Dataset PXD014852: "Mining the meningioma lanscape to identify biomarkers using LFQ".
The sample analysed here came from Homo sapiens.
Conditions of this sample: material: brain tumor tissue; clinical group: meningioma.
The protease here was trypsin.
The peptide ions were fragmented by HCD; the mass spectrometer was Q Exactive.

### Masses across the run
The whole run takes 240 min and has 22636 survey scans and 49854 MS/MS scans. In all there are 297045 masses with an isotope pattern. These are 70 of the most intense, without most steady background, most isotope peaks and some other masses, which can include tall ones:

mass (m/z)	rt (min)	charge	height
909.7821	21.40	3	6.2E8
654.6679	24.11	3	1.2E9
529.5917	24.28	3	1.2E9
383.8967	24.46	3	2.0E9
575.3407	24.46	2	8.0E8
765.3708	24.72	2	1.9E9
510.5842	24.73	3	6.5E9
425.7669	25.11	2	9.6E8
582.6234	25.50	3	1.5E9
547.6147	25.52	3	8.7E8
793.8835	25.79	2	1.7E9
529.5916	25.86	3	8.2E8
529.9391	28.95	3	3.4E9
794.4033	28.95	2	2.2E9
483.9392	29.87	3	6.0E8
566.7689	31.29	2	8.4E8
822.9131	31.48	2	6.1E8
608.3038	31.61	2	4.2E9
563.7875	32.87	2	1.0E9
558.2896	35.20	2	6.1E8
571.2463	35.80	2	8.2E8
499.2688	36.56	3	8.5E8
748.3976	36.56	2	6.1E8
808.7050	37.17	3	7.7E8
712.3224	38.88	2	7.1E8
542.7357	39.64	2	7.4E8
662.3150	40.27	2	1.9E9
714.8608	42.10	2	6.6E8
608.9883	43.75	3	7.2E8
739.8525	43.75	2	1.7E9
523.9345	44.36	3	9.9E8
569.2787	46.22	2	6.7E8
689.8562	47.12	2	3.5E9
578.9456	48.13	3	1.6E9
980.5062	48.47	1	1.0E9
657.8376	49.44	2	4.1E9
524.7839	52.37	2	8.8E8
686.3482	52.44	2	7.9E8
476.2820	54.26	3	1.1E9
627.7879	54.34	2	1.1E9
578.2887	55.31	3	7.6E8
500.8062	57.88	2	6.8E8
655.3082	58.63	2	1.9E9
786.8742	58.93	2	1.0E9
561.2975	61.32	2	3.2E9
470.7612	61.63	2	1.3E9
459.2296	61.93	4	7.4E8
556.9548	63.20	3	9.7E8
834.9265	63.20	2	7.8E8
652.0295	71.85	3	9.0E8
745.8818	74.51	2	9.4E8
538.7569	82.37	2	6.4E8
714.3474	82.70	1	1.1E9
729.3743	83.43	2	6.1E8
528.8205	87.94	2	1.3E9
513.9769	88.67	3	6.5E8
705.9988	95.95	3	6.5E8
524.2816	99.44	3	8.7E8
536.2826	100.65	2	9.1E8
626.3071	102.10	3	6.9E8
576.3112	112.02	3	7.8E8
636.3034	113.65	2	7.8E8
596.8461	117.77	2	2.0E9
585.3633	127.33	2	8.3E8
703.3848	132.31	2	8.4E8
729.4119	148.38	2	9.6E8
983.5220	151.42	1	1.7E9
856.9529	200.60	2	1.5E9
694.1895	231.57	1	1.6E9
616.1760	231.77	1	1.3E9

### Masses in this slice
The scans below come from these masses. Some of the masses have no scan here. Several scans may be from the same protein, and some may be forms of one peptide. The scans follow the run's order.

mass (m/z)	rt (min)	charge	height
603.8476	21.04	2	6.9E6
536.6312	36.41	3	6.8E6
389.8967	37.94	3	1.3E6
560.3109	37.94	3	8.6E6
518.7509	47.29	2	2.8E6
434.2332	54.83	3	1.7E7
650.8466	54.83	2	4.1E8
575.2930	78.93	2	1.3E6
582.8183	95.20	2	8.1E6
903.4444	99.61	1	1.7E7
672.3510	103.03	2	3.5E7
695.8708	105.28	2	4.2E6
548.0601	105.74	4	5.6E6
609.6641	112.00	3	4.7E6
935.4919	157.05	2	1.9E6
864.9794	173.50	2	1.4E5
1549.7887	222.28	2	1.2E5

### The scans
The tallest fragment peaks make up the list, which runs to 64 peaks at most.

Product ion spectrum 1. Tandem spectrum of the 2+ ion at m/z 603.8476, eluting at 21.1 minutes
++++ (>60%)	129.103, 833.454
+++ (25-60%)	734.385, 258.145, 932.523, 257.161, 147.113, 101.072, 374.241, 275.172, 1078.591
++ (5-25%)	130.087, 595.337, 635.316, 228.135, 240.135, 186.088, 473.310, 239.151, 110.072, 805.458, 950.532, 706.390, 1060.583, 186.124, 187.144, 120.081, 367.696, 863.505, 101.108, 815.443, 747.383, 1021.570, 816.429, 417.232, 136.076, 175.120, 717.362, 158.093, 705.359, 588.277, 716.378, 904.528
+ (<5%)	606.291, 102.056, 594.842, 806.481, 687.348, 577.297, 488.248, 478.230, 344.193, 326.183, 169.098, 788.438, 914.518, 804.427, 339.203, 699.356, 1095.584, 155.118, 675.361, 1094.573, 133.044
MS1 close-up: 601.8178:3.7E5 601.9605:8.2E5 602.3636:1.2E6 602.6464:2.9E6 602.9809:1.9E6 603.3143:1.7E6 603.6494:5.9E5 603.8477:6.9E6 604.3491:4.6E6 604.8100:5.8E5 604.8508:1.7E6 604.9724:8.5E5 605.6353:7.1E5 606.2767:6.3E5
Labelled peaks: y1-H2O = 129.103; b9 = 833.454; b8 = 734.385; y2-NH3 = 258.145; b10 = 932.523; b3 = 257.161; y1 = 147.113; imm(Q) = 101.072; y3 = 374.241; y2 = 275.172; y11 = 1078.591; y1-NH3 = 130.087; p-NH3^2+ = 595.337; b7 = 635.316; internal VQ = 228.135; b3-NH3 = 240.135; y4 = 473.310; b3-H2O = 239.151; a9 = 805.458; y9 = 950.532; a8 = 706.390; b11 = 1060.583; b2 = 186.124; imm(F) = 120.081; b8^2+ = 367.696; y8 = 863.505; a1 = 101.108; b9-H2O = 815.443; y10 = 1021.570; b9-NH3 = 816.429; b9^2+ = 417.232; b8-NH3 = 717.362; b8-H2O = 716.378; a10 = 904.528; p-H2O^2+ = 594.842; y7 = 806.481; b6 = 488.248; b4 = 344.193; b4-H2O = 326.183; b2-NH3 = 169.098; b10-H2O = 914.518
What it could be:
* KGASGSFVVVQK - 0.99

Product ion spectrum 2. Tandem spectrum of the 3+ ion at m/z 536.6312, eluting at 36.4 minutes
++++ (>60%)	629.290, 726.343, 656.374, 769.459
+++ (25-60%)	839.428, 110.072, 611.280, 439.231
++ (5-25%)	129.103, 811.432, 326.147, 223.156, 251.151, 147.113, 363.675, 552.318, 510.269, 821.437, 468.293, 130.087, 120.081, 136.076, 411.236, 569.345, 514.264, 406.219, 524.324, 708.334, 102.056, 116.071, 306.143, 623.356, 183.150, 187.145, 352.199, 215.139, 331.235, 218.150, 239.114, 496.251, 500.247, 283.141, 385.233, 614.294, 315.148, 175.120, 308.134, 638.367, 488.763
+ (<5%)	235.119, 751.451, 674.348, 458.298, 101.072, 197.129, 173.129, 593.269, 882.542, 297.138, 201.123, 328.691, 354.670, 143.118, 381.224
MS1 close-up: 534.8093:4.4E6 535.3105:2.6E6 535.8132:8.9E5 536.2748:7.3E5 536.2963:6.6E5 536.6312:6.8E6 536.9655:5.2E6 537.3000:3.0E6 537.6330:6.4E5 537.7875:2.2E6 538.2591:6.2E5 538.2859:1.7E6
Labelled peaks: b5 = 629.290; b6 = 726.343; y6 = 656.374; y7 = 769.459; b7 = 839.428; imm(H) = 110.072; b5-H2O = 611.280; internal ISTH = 439.231; y1-H2O = 129.103; a7 = 811.432; internal STH = 326.147; internal HL-CO = 223.156; internal HL = 251.151; y1 = 147.113; b6^2+ = 363.675; y5-NH3 = 552.318; y4 = 468.293; y1-NH3 = 130.087; y5 = 569.345; b4 = 514.264; b6-H2O = 708.334; a1 = 102.056; b5-H2O^2+ = 306.143; internal THL = 352.199; a2 = 215.139; y3 = 331.235; y2 = 218.150; internal TH = 239.114; b4-H2O = 496.251; internal LRDD = 500.247; y7^2+ = 385.233; b5^2+ = 315.148; internal STH-H2O = 308.134; y6-H2O = 638.367; y7-H2O = 751.451; y8 = 882.542; y2-NH3 = 201.123; y6^2+ = 328.691; b6-H2O^2+ = 354.670; b3-H2O = 381.224
What it could be:
* ELRDDPIISTHLAK - 0.99

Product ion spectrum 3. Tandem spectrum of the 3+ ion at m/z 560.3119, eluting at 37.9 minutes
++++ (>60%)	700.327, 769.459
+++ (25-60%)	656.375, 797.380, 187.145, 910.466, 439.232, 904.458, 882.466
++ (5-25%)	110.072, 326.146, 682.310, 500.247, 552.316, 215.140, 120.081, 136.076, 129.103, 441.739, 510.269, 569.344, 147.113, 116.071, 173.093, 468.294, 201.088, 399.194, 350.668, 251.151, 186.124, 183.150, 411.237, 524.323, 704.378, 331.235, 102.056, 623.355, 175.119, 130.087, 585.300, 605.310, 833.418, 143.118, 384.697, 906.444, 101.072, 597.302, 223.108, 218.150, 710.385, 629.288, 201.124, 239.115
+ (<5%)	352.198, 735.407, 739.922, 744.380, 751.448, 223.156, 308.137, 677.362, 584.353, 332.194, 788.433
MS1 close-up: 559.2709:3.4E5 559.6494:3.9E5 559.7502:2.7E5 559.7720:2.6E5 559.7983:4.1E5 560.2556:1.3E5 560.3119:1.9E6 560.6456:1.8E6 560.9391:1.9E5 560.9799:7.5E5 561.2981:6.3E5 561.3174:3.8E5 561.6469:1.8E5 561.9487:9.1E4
Relative to scan 2, this peptide measures about 71.04 Da heavier. Shared peaks include that scan's y1, y2, y3, y4, y5, y6 and y7. Shifted by that mass, divided by the ion's charge: that scan's b4 to 585.300 (b5 here), b5 to 700.327 (b6 here), b5^2+ to 350.668 (b6^2+ here), b6 to 797.380 (b7 here), b6^2+ to 399.194 (b7^2+ here).
Labelled peaks: b6 = 700.327; y7 = 769.459; y6 = 656.375; b7 = 797.380; b8 = 910.466; internal ISTH = 439.232; a8 = 882.466; imm(H) = 110.072; internal STH = 326.146; internal LRDD = 500.247; y5-NH3 = 552.316; y1-H2O = 129.103; y5 = 569.344; y1 = 147.113; a2 = 173.093; y4 = 468.294; b2 = 201.088; b7^2+ = 399.194; b6^2+ = 350.668; internal HL = 251.151; y3 = 331.235; imm(E) = 102.056; y1-NH3 = 130.087; b5 = 585.300; y2 = 218.150; y2-NH3 = 201.124; internal TH = 239.115; internal THL = 352.198; y13^2+ = 739.922; y7-H2O = 751.448; internal HL-CO = 223.156; internal STH-H2O = 308.137
What it could be:
* AELRDDPIISTHLAK - 0.99
Probable co-eluting peptide: TLAEVC[+57.0215]LGQK (2+), giving b2 = 215.140; y3 = 332.194; y5 = 605.310; y6 = 704.378; y7 = 833.418; y8 = 904.458

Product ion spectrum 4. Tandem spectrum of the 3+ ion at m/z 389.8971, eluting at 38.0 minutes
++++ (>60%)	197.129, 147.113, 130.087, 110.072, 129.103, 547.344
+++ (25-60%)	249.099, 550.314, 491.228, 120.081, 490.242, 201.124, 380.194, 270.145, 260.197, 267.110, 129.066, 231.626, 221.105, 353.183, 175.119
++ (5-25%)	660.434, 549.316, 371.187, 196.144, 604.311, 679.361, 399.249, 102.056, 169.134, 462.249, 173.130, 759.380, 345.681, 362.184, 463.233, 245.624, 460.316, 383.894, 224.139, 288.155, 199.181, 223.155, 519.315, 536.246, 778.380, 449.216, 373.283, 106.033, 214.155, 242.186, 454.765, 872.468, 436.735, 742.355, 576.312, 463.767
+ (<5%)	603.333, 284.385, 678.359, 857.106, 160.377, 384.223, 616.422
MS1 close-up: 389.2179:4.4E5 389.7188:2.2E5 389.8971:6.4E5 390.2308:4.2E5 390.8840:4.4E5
Labelled peaks: y1 = 147.113; y1-NH3 = 130.087; imm(H) = 110.072; y1-H2O = 129.103; y5 = 547.344; internal EH-H2O = 249.099; b4-NH3 = 491.228; b4-H2O = 490.242; internal IS = 201.124; internal IEH = 380.194; internal ISS-H2O = 270.145; y2 = 260.197; internal EH = 267.110; b3-H2O = 353.183; y6 = 660.434; b3 = 371.187; b5-NH3 = 604.311; y7^2+ = 399.249; imm(E) = 102.056; internal IS-CO = 173.130; b6-H2O^2+ = 345.681; internal IEH-H2O = 362.184; b4-H2O^2+ = 245.624; y4 = 460.316; p-H2O^3+ = 383.894; b2-H2O = 224.139; internal ISS = 288.155; b7-NH3 = 778.380; y3 = 373.283; a2 = 214.155; y2-H2O = 242.186; y8-H2O^2+ = 454.765; y8^2+ = 463.767; b5-H2O = 603.333; p-NH3^3+ = 384.223
What it could be:
* QIEHISSLIK - 0.99

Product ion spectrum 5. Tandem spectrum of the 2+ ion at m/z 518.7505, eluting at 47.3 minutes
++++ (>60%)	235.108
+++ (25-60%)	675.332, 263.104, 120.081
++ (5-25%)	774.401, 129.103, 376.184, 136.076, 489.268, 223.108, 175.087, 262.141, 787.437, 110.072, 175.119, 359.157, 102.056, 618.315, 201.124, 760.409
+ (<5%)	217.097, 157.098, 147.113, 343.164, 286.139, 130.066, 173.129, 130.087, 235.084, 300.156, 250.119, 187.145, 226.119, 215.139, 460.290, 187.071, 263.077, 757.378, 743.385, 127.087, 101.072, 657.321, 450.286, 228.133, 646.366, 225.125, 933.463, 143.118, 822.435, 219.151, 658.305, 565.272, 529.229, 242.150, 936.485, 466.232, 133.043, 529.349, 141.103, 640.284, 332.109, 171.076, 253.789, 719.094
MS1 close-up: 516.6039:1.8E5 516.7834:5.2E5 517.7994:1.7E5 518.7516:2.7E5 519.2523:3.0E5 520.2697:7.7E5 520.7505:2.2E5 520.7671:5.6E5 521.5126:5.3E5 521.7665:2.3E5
Labelled peaks: a2 = 235.108; y6 = 675.332; b2 = 263.104; imm(F) = 120.081; y7 = 774.401; y1-H2O = 129.103; y3 = 376.184; y4 = 489.268; y2 = 262.141; y3-NH3 = 359.157; imm(E) = 102.056; y5 = 618.315; internal VG = 157.098; y1 = 147.113; internal LND = 343.164; internal VGE = 286.139; y1-NH3 = 130.087; internal GEL = 300.156; internal GE = 187.071; y7-NH3 = 757.378; y6-H2O = 657.321; y6-NH3 = 658.305
What it could be:
* DFVGELNDK - 0.99

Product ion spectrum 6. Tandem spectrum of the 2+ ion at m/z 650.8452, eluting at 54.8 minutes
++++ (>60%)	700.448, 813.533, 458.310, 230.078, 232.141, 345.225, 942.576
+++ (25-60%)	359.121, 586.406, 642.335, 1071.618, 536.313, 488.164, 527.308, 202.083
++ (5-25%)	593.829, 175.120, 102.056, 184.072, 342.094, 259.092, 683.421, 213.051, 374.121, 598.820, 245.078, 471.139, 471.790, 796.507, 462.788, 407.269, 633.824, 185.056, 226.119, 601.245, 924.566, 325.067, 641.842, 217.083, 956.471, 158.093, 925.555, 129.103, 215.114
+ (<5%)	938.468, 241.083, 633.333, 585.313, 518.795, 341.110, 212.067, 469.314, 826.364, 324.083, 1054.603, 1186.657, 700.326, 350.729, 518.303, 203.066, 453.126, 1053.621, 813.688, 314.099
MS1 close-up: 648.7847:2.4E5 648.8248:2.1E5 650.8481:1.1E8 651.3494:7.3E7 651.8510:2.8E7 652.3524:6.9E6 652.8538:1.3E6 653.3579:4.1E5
Labelled peaks: y6 = 700.448; y7 = 813.533; y4 = 458.310; b2 = 230.078; y2 = 232.141; y3 = 345.225; y8 = 942.576; b3 = 359.121; y5 = 586.406; p-NH3^2+ = 642.335; y9 = 1071.618; y9^2+ = 536.313; b4 = 488.164; y9-H2O^2+ = 527.308; a2 = 202.083; y10^2+ = 593.829; y1 = 175.120; imm(E) = 102.056; b3-NH3 = 342.094; internal EE = 259.092; y6-NH3 = 683.421; b2-NH3 = 213.051; internal DEE = 374.121; internal DE = 245.078; b4-NH3 = 471.139; y8^2+ = 471.790; y7-NH3 = 796.507; y8-H2O^2+ = 462.788; y7^2+ = 407.269; b5 = 601.245; y8-H2O = 924.566; p-H2O^2+ = 641.842; internal DE-CO = 217.083; b8 = 956.471; y1-NH3 = 158.093; y8-NH3 = 925.555; y2-NH3 = 215.114; b8-H2O = 938.468; internal EE-H2O = 241.083; y10-NH3^2+ = 585.313; b3-H2O = 341.110; b2-H2O = 212.067; internal LNKL = 469.314; b7-NH3 = 826.364; y10 = 1186.657; y6^2+ = 350.729
What it could be:
* NDEELNKLLGR - 0.99

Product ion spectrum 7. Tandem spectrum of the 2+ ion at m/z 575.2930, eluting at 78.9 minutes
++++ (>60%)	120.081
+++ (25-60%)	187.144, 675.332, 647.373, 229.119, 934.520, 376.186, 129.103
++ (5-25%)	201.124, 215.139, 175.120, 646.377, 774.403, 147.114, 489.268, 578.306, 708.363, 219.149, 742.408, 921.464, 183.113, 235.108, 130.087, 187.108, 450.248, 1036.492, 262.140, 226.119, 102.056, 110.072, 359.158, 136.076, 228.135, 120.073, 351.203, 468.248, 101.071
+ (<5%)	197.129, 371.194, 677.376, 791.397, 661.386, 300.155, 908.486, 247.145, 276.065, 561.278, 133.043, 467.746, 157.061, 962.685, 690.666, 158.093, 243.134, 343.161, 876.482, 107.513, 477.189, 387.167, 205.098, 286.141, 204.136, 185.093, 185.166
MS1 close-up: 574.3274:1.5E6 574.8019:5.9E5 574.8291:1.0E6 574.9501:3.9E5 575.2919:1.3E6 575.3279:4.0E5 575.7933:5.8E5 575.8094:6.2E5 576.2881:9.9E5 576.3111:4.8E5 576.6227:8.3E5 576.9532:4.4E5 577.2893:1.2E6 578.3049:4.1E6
Relative to scan 5, the neutral mass is about 113.09 Da heavier. Recurring here: scan 5's y1, y2, y4 and y6. Moved by the same mass: scan 5's b2 to 376.186 (b3 here).
Labelled peaks: imm(F) = 120.081; y6 = 675.332; b2 = 229.119; b3 = 376.186; y1-H2O = 129.103; a2 = 201.124; internal EL-CO = 215.139; b7 = 774.403; y1 = 147.114; y4 = 489.268; internal FV-CO = 219.149; y8 = 921.464; y1-NH3 = 130.087; y9 = 1036.492; y2 = 262.140; imm(E) = 102.056; y3-NH3 = 359.158; internal LN = 228.135; internal GEL = 300.155; internal FV = 247.145; internal EL = 243.134; internal LND = 343.161; internal VGE = 286.141
What it could be:
* IDFVGELNDK - 0.99

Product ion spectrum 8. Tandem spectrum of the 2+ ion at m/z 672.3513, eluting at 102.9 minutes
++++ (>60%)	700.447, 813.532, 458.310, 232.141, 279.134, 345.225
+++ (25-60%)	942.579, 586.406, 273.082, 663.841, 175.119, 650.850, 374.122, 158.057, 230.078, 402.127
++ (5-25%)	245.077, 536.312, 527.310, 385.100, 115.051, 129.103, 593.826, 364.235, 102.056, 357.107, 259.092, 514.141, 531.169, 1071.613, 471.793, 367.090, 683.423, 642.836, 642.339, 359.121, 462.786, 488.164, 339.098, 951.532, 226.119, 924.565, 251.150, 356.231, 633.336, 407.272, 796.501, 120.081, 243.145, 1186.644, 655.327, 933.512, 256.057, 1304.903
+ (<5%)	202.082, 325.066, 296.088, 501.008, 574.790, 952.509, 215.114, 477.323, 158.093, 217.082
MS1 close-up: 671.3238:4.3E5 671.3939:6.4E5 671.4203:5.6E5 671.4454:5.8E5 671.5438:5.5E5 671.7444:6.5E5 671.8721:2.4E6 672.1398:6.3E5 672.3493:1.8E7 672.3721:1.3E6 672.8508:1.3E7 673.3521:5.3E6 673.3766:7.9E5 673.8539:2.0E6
Relative to scan 6, this peptide measures about 43.01 Da heavier. The peaks in common include scan 6's y7, y7^2+, y8, y8^2+, y9, y9^2+, y10 and y10^2+. Shifted by that mass: that scan's b2 to 273.082, b3 to 402.127, b4 to 531.169.
Labelled peaks: y6 = 700.447; y7 = 813.532; y4 = 458.310; y2 = 232.141; y3 = 345.225; y8 = 942.579; y5 = 586.406; b2 = 273.082; p-NH3^2+ = 663.841; y1 = 175.119; internal DEE = 374.122; b1 = 158.057; b3 = 402.127; internal DE = 245.077; y9^2+ = 536.312; y9-H2O^2+ = 527.310; b3-NH3 = 385.100; y10^2+ = 593.826; imm(E) = 102.056; internal EE = 259.092; b4-NH3 = 514.141; b4 = 531.169; y9 = 1071.613; y8^2+ = 471.793; y6-NH3 = 683.423; y8-H2O^2+ = 462.786; y8-H2O = 924.565; internal LNK = 356.231; y7^2+ = 407.272; y7-NH3 = 796.501; internal NK = 243.145; y10 = 1186.644; b2-NH3 = 256.057; y2-NH3 = 215.114; y1-NH3 = 158.093; internal DE-CO = 217.082
What it could be:
* [+43.0058]-NDEELNKLLGR - 0.90

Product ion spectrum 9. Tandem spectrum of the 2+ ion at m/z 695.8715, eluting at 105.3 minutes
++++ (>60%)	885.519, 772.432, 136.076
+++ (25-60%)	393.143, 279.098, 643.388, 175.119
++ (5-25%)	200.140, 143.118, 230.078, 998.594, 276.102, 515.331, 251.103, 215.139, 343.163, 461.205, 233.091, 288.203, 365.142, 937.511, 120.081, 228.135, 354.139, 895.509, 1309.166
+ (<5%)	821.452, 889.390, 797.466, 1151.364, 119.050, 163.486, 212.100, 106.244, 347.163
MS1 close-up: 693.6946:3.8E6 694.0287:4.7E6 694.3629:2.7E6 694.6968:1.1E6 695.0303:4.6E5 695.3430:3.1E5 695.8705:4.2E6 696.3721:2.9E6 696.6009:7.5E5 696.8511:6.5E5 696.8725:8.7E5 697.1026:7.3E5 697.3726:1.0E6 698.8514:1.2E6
Labelled peaks: y7 = 885.519; y6 = 772.432; imm(Y) = 136.076; b3 = 393.143; b2 = 279.098; y5 = 643.388; y1 = 175.119; internal NL-CO = 200.140; internal DN = 230.078; y8 = 998.594; y4 = 515.331; a2 = 251.103; internal DNL = 343.163; y2 = 288.203; a3 = 365.142; internal NL = 228.135
What it could be:
* YDNLLEQNLIR - 0.99

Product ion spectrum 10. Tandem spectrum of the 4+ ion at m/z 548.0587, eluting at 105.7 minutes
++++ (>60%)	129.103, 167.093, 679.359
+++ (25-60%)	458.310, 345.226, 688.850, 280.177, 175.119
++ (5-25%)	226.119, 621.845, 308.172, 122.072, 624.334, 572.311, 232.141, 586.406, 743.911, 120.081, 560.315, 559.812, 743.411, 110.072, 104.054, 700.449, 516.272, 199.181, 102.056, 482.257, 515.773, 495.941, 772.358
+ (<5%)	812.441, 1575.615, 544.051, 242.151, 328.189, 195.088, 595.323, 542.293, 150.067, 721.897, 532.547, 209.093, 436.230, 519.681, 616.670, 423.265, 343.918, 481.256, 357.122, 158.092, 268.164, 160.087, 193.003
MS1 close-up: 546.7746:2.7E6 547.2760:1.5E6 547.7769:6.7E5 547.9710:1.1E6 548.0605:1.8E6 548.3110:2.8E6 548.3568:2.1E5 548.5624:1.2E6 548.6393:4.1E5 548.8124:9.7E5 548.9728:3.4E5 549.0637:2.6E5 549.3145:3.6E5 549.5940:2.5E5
Relative to scan 6, this peptide measures about 888.53 Da heavier. The peaks in common include scan 6's y1, y2, y3, y4, y5 and y6.
Labelled peaks: a1 = 167.093; y4 = 458.310; y3 = 345.226; b11^2+ = 688.850; a2 = 280.177; y1 = 175.119; b2 = 308.172; b10^2+ = 624.334; y2 = 232.141; y5 = 586.406; b9^2+ = 559.812; imm(H) = 110.072; y6 = 700.449; imm(E) = 102.056; y14-NH3^2+ = 812.441; internal LQ = 242.151; b1 = 195.088; b3 = 436.230; y1-NH3 = 158.092
What it could be:
* [+57.0215]-HLQLAIRNDEELNKLLGR - 0.60
* H[+57.0215]LQLAIRNDEELNKLLGR - 0.30
Too few site-determining ions to place the modification firmly.

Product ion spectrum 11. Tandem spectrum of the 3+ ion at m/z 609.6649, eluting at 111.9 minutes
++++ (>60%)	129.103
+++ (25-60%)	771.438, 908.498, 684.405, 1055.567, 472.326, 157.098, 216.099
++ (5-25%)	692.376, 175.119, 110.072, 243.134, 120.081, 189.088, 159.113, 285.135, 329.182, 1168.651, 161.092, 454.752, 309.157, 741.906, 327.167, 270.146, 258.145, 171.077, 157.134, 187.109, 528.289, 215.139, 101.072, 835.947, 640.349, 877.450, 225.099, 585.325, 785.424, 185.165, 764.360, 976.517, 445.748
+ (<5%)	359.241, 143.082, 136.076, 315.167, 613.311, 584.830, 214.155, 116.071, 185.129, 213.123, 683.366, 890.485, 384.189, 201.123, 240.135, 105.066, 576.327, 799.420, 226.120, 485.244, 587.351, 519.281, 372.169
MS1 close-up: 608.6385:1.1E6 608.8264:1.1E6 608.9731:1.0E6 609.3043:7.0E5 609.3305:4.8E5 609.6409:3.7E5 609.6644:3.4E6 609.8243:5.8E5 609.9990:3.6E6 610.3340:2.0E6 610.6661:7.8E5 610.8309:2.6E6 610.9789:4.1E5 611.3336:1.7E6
Labelled peaks: a2 = 129.103; y7 = 771.438; y8 = 908.498; y6 = 684.405; y9 = 1055.567; y4 = 472.326; b2 = 157.098; internal SQ = 216.099; y12^2+ = 692.376; y1 = 175.119; imm(H) = 110.072; imm(F) = 120.081; internal TS = 189.088; internal SV-CO = 159.113; internal FH = 285.135; internal SQI = 329.182; y10 = 1168.651; internal TS-CO = 161.092; y8^2+ = 454.752; y13^2+ = 741.906; b4-H2O = 327.167; b3 = 258.145; internal TS-H2O = 171.077; internal LA-CO = 157.134; internal SV = 187.109; y9^2+ = 528.289; imm(Q) = 101.072; y15^2+ = 835.947; y11-NH3^2+ = 640.349; internal HS = 225.099; y14^2+ = 785.424; y8-H2O^2+ = 445.748; y3 = 359.241; internal VSQ = 315.167; y10^2+ = 584.830; internal LA = 185.129; y12-H2O^2+ = 683.366; y8-H2O = 890.485; internal VT = 201.123; b3-H2O = 240.135; y5 = 587.351; y9-H2O^2+ = 519.281; internal FHS = 372.169
What it could be:
* GVTSVSQIFHSPDLAIR - 0.99

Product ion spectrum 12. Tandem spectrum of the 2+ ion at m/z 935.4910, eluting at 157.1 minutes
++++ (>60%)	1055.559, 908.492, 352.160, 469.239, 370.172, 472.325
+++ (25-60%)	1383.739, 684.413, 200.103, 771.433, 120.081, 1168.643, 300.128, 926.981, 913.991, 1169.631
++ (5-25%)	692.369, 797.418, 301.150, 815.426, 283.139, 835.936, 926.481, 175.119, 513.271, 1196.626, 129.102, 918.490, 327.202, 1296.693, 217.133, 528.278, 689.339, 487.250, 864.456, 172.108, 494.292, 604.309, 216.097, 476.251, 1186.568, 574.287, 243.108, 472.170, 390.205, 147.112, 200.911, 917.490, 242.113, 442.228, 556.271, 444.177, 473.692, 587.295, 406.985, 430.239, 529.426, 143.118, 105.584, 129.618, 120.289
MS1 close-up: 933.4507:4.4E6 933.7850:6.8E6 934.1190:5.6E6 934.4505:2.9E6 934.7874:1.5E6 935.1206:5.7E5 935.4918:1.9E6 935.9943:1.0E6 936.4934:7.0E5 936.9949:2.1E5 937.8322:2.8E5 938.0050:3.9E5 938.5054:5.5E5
Relative to scan 11, the neutral mass is about 42.99 Da heavier. Recurring here: scan 11's y6, y7, y8, y9, y9^2+, y10, y12^2+ and y15^2+.
Labelled peaks: y9 = 1055.559; y8 = 908.492; b5-H2O = 469.239; b4-H2O = 370.172; y4 = 472.325; y12 = 1383.739; y6 = 684.413; b2 = 200.103; y7 = 771.433; imm(F) = 120.081; y10 = 1168.643; p-NH3^2+ = 926.981; y12^2+ = 692.369; b8-H2O = 797.418; b3 = 301.150; b8 = 815.426; b3-H2O = 283.139; y15^2+ = 835.936; p-H2O^2+ = 926.481; y1 = 175.119; y11 = 1296.693; y9^2+ = 528.278; b5 = 487.250; a2 = 172.108; internal SQ = 216.097; internal SQIF = 476.251; b11 = 1186.568; b6 = 574.287; b6-H2O = 556.271
What it could be:
* [+43.0058]-GVTSVSQIFHSPDLAIR - 0.85

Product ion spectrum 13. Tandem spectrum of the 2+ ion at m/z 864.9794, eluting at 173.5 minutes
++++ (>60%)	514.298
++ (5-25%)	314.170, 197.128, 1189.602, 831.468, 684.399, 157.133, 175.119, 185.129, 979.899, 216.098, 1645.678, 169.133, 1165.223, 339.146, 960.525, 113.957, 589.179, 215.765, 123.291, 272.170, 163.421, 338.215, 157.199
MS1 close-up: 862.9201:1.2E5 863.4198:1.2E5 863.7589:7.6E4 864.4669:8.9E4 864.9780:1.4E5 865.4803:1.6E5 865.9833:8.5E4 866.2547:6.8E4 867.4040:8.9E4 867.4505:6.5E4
Labelled peaks: y4 = 514.298; b3 = 314.170; y10 = 1189.602; y7 = 831.468; y6 = 684.399; a2 = 157.133; y1 = 175.119; b2 = 185.129; y8 = 960.525
What it could be:
* ALELLTQEFGIPIER - 0.99

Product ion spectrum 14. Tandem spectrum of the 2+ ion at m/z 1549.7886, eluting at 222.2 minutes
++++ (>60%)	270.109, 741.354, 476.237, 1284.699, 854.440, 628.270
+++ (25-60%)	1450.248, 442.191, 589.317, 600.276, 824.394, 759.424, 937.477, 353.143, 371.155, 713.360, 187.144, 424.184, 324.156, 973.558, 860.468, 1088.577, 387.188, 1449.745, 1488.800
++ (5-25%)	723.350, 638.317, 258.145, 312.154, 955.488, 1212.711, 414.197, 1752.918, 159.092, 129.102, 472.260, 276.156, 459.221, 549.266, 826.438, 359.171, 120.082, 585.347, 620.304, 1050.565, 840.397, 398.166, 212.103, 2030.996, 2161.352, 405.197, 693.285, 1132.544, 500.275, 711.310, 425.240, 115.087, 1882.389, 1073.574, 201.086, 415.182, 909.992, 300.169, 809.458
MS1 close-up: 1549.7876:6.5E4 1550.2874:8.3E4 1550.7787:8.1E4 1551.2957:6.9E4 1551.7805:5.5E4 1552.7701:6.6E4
Labelled peaks: internal PGD = 270.109; y4 = 476.237; y12 = 1284.699; internal PGDTAW = 628.270; internal PGDTA = 442.191; y5 = 589.317; b8-H2O = 824.394; y7 = 759.424; b9-H2O = 937.477; internal PGDT = 371.155; a2 = 187.144; y9 = 973.558; y8 = 860.468; y10 = 1088.577; y3-H2O = 387.188; y14 = 1488.800; b7-H2O = 638.317; y2-H2O = 258.145; internal PVD = 312.154; b9 = 955.488; y16 = 1752.918; imm(W) = 159.092; y1-H2O = 129.102; y2 = 276.156; internal FPVD = 459.221; y15^2+ = 826.438; internal TAW = 359.171; imm(F) = 120.082; b10-H2O = 1050.565; y18 = 2030.996; y3 = 405.197; internal PVDL = 425.240; internal AE = 201.086; internal WL = 300.169
What it could be:
* TIPGDTAWLLYDTYGFPVDLTGLIAEEK - 0.99

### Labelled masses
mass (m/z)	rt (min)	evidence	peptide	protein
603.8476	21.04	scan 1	KGASGSFVVVQK	HP1BP3
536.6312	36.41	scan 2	ELRDDPIISTHLAK	PSMD11
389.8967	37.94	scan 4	QIEHISSLIK	PSMD11
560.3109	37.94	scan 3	AELRDDPIISTHLAK	PSMD11
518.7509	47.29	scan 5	DFVGELNDK	NPEPPS (or a close relative)
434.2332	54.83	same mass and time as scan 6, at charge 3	NDEELNKLLGR	H2AC4 (or a close relative)
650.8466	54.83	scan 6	NDEELNKLLGR	H2AC4 (or a close relative)
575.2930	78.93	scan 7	IDFVGELNDK	NPEPPS (or a close relative)
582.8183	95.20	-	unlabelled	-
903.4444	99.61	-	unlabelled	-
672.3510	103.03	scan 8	[+43.0058]-NDEELNKLLGR	H2AC4 (or a close relative)
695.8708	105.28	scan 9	YDNLLEQNLIR	PSMD11
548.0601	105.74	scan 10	[+57.0215]-HLQLAIRNDEELNKLLGR (site uncertain)	H2AC4 (or a close relative)
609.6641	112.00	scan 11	GVTSVSQIFHSPDLAIR	SERPING1
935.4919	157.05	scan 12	[+43.0058]-GVTSVSQIFHSPDLAIR	SERPING1
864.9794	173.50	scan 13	ALELLTQEFGIPIER	AARS1
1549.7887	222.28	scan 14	TIPGDTAWLLYDTYGFPVDLTGLIAEEK	AARS1

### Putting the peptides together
- Scans 2, 3, 4 and 9: 4 peptides of 26S proteasome non-ATPase regulatory subunit 11 (PSMD11, O00231). These scans cover residues 311-325, 327-337 and 346-355 of its 422 residues.
- Scans 5 and 7: 2 peptides of Puromycin-sensitive aminopeptidase (NPEPPS, P55786). These scans cover residues 146-155 of its 919 residues. Each could also come from a close relative.
- Scans 6, 8 and 10: 2 peptides of Histone H2A type 1-B/E (H2AC4, P04908). These scans cover residues 83-100 of its 130 residues. Each could also come from a close relative.
- Scans 13 and 14: 2 peptides of Alanine--tRNA ligase, cytoplasmic (AARS1, P49588). These scans cover residues 118-132 and 405-432 of its 968 residues.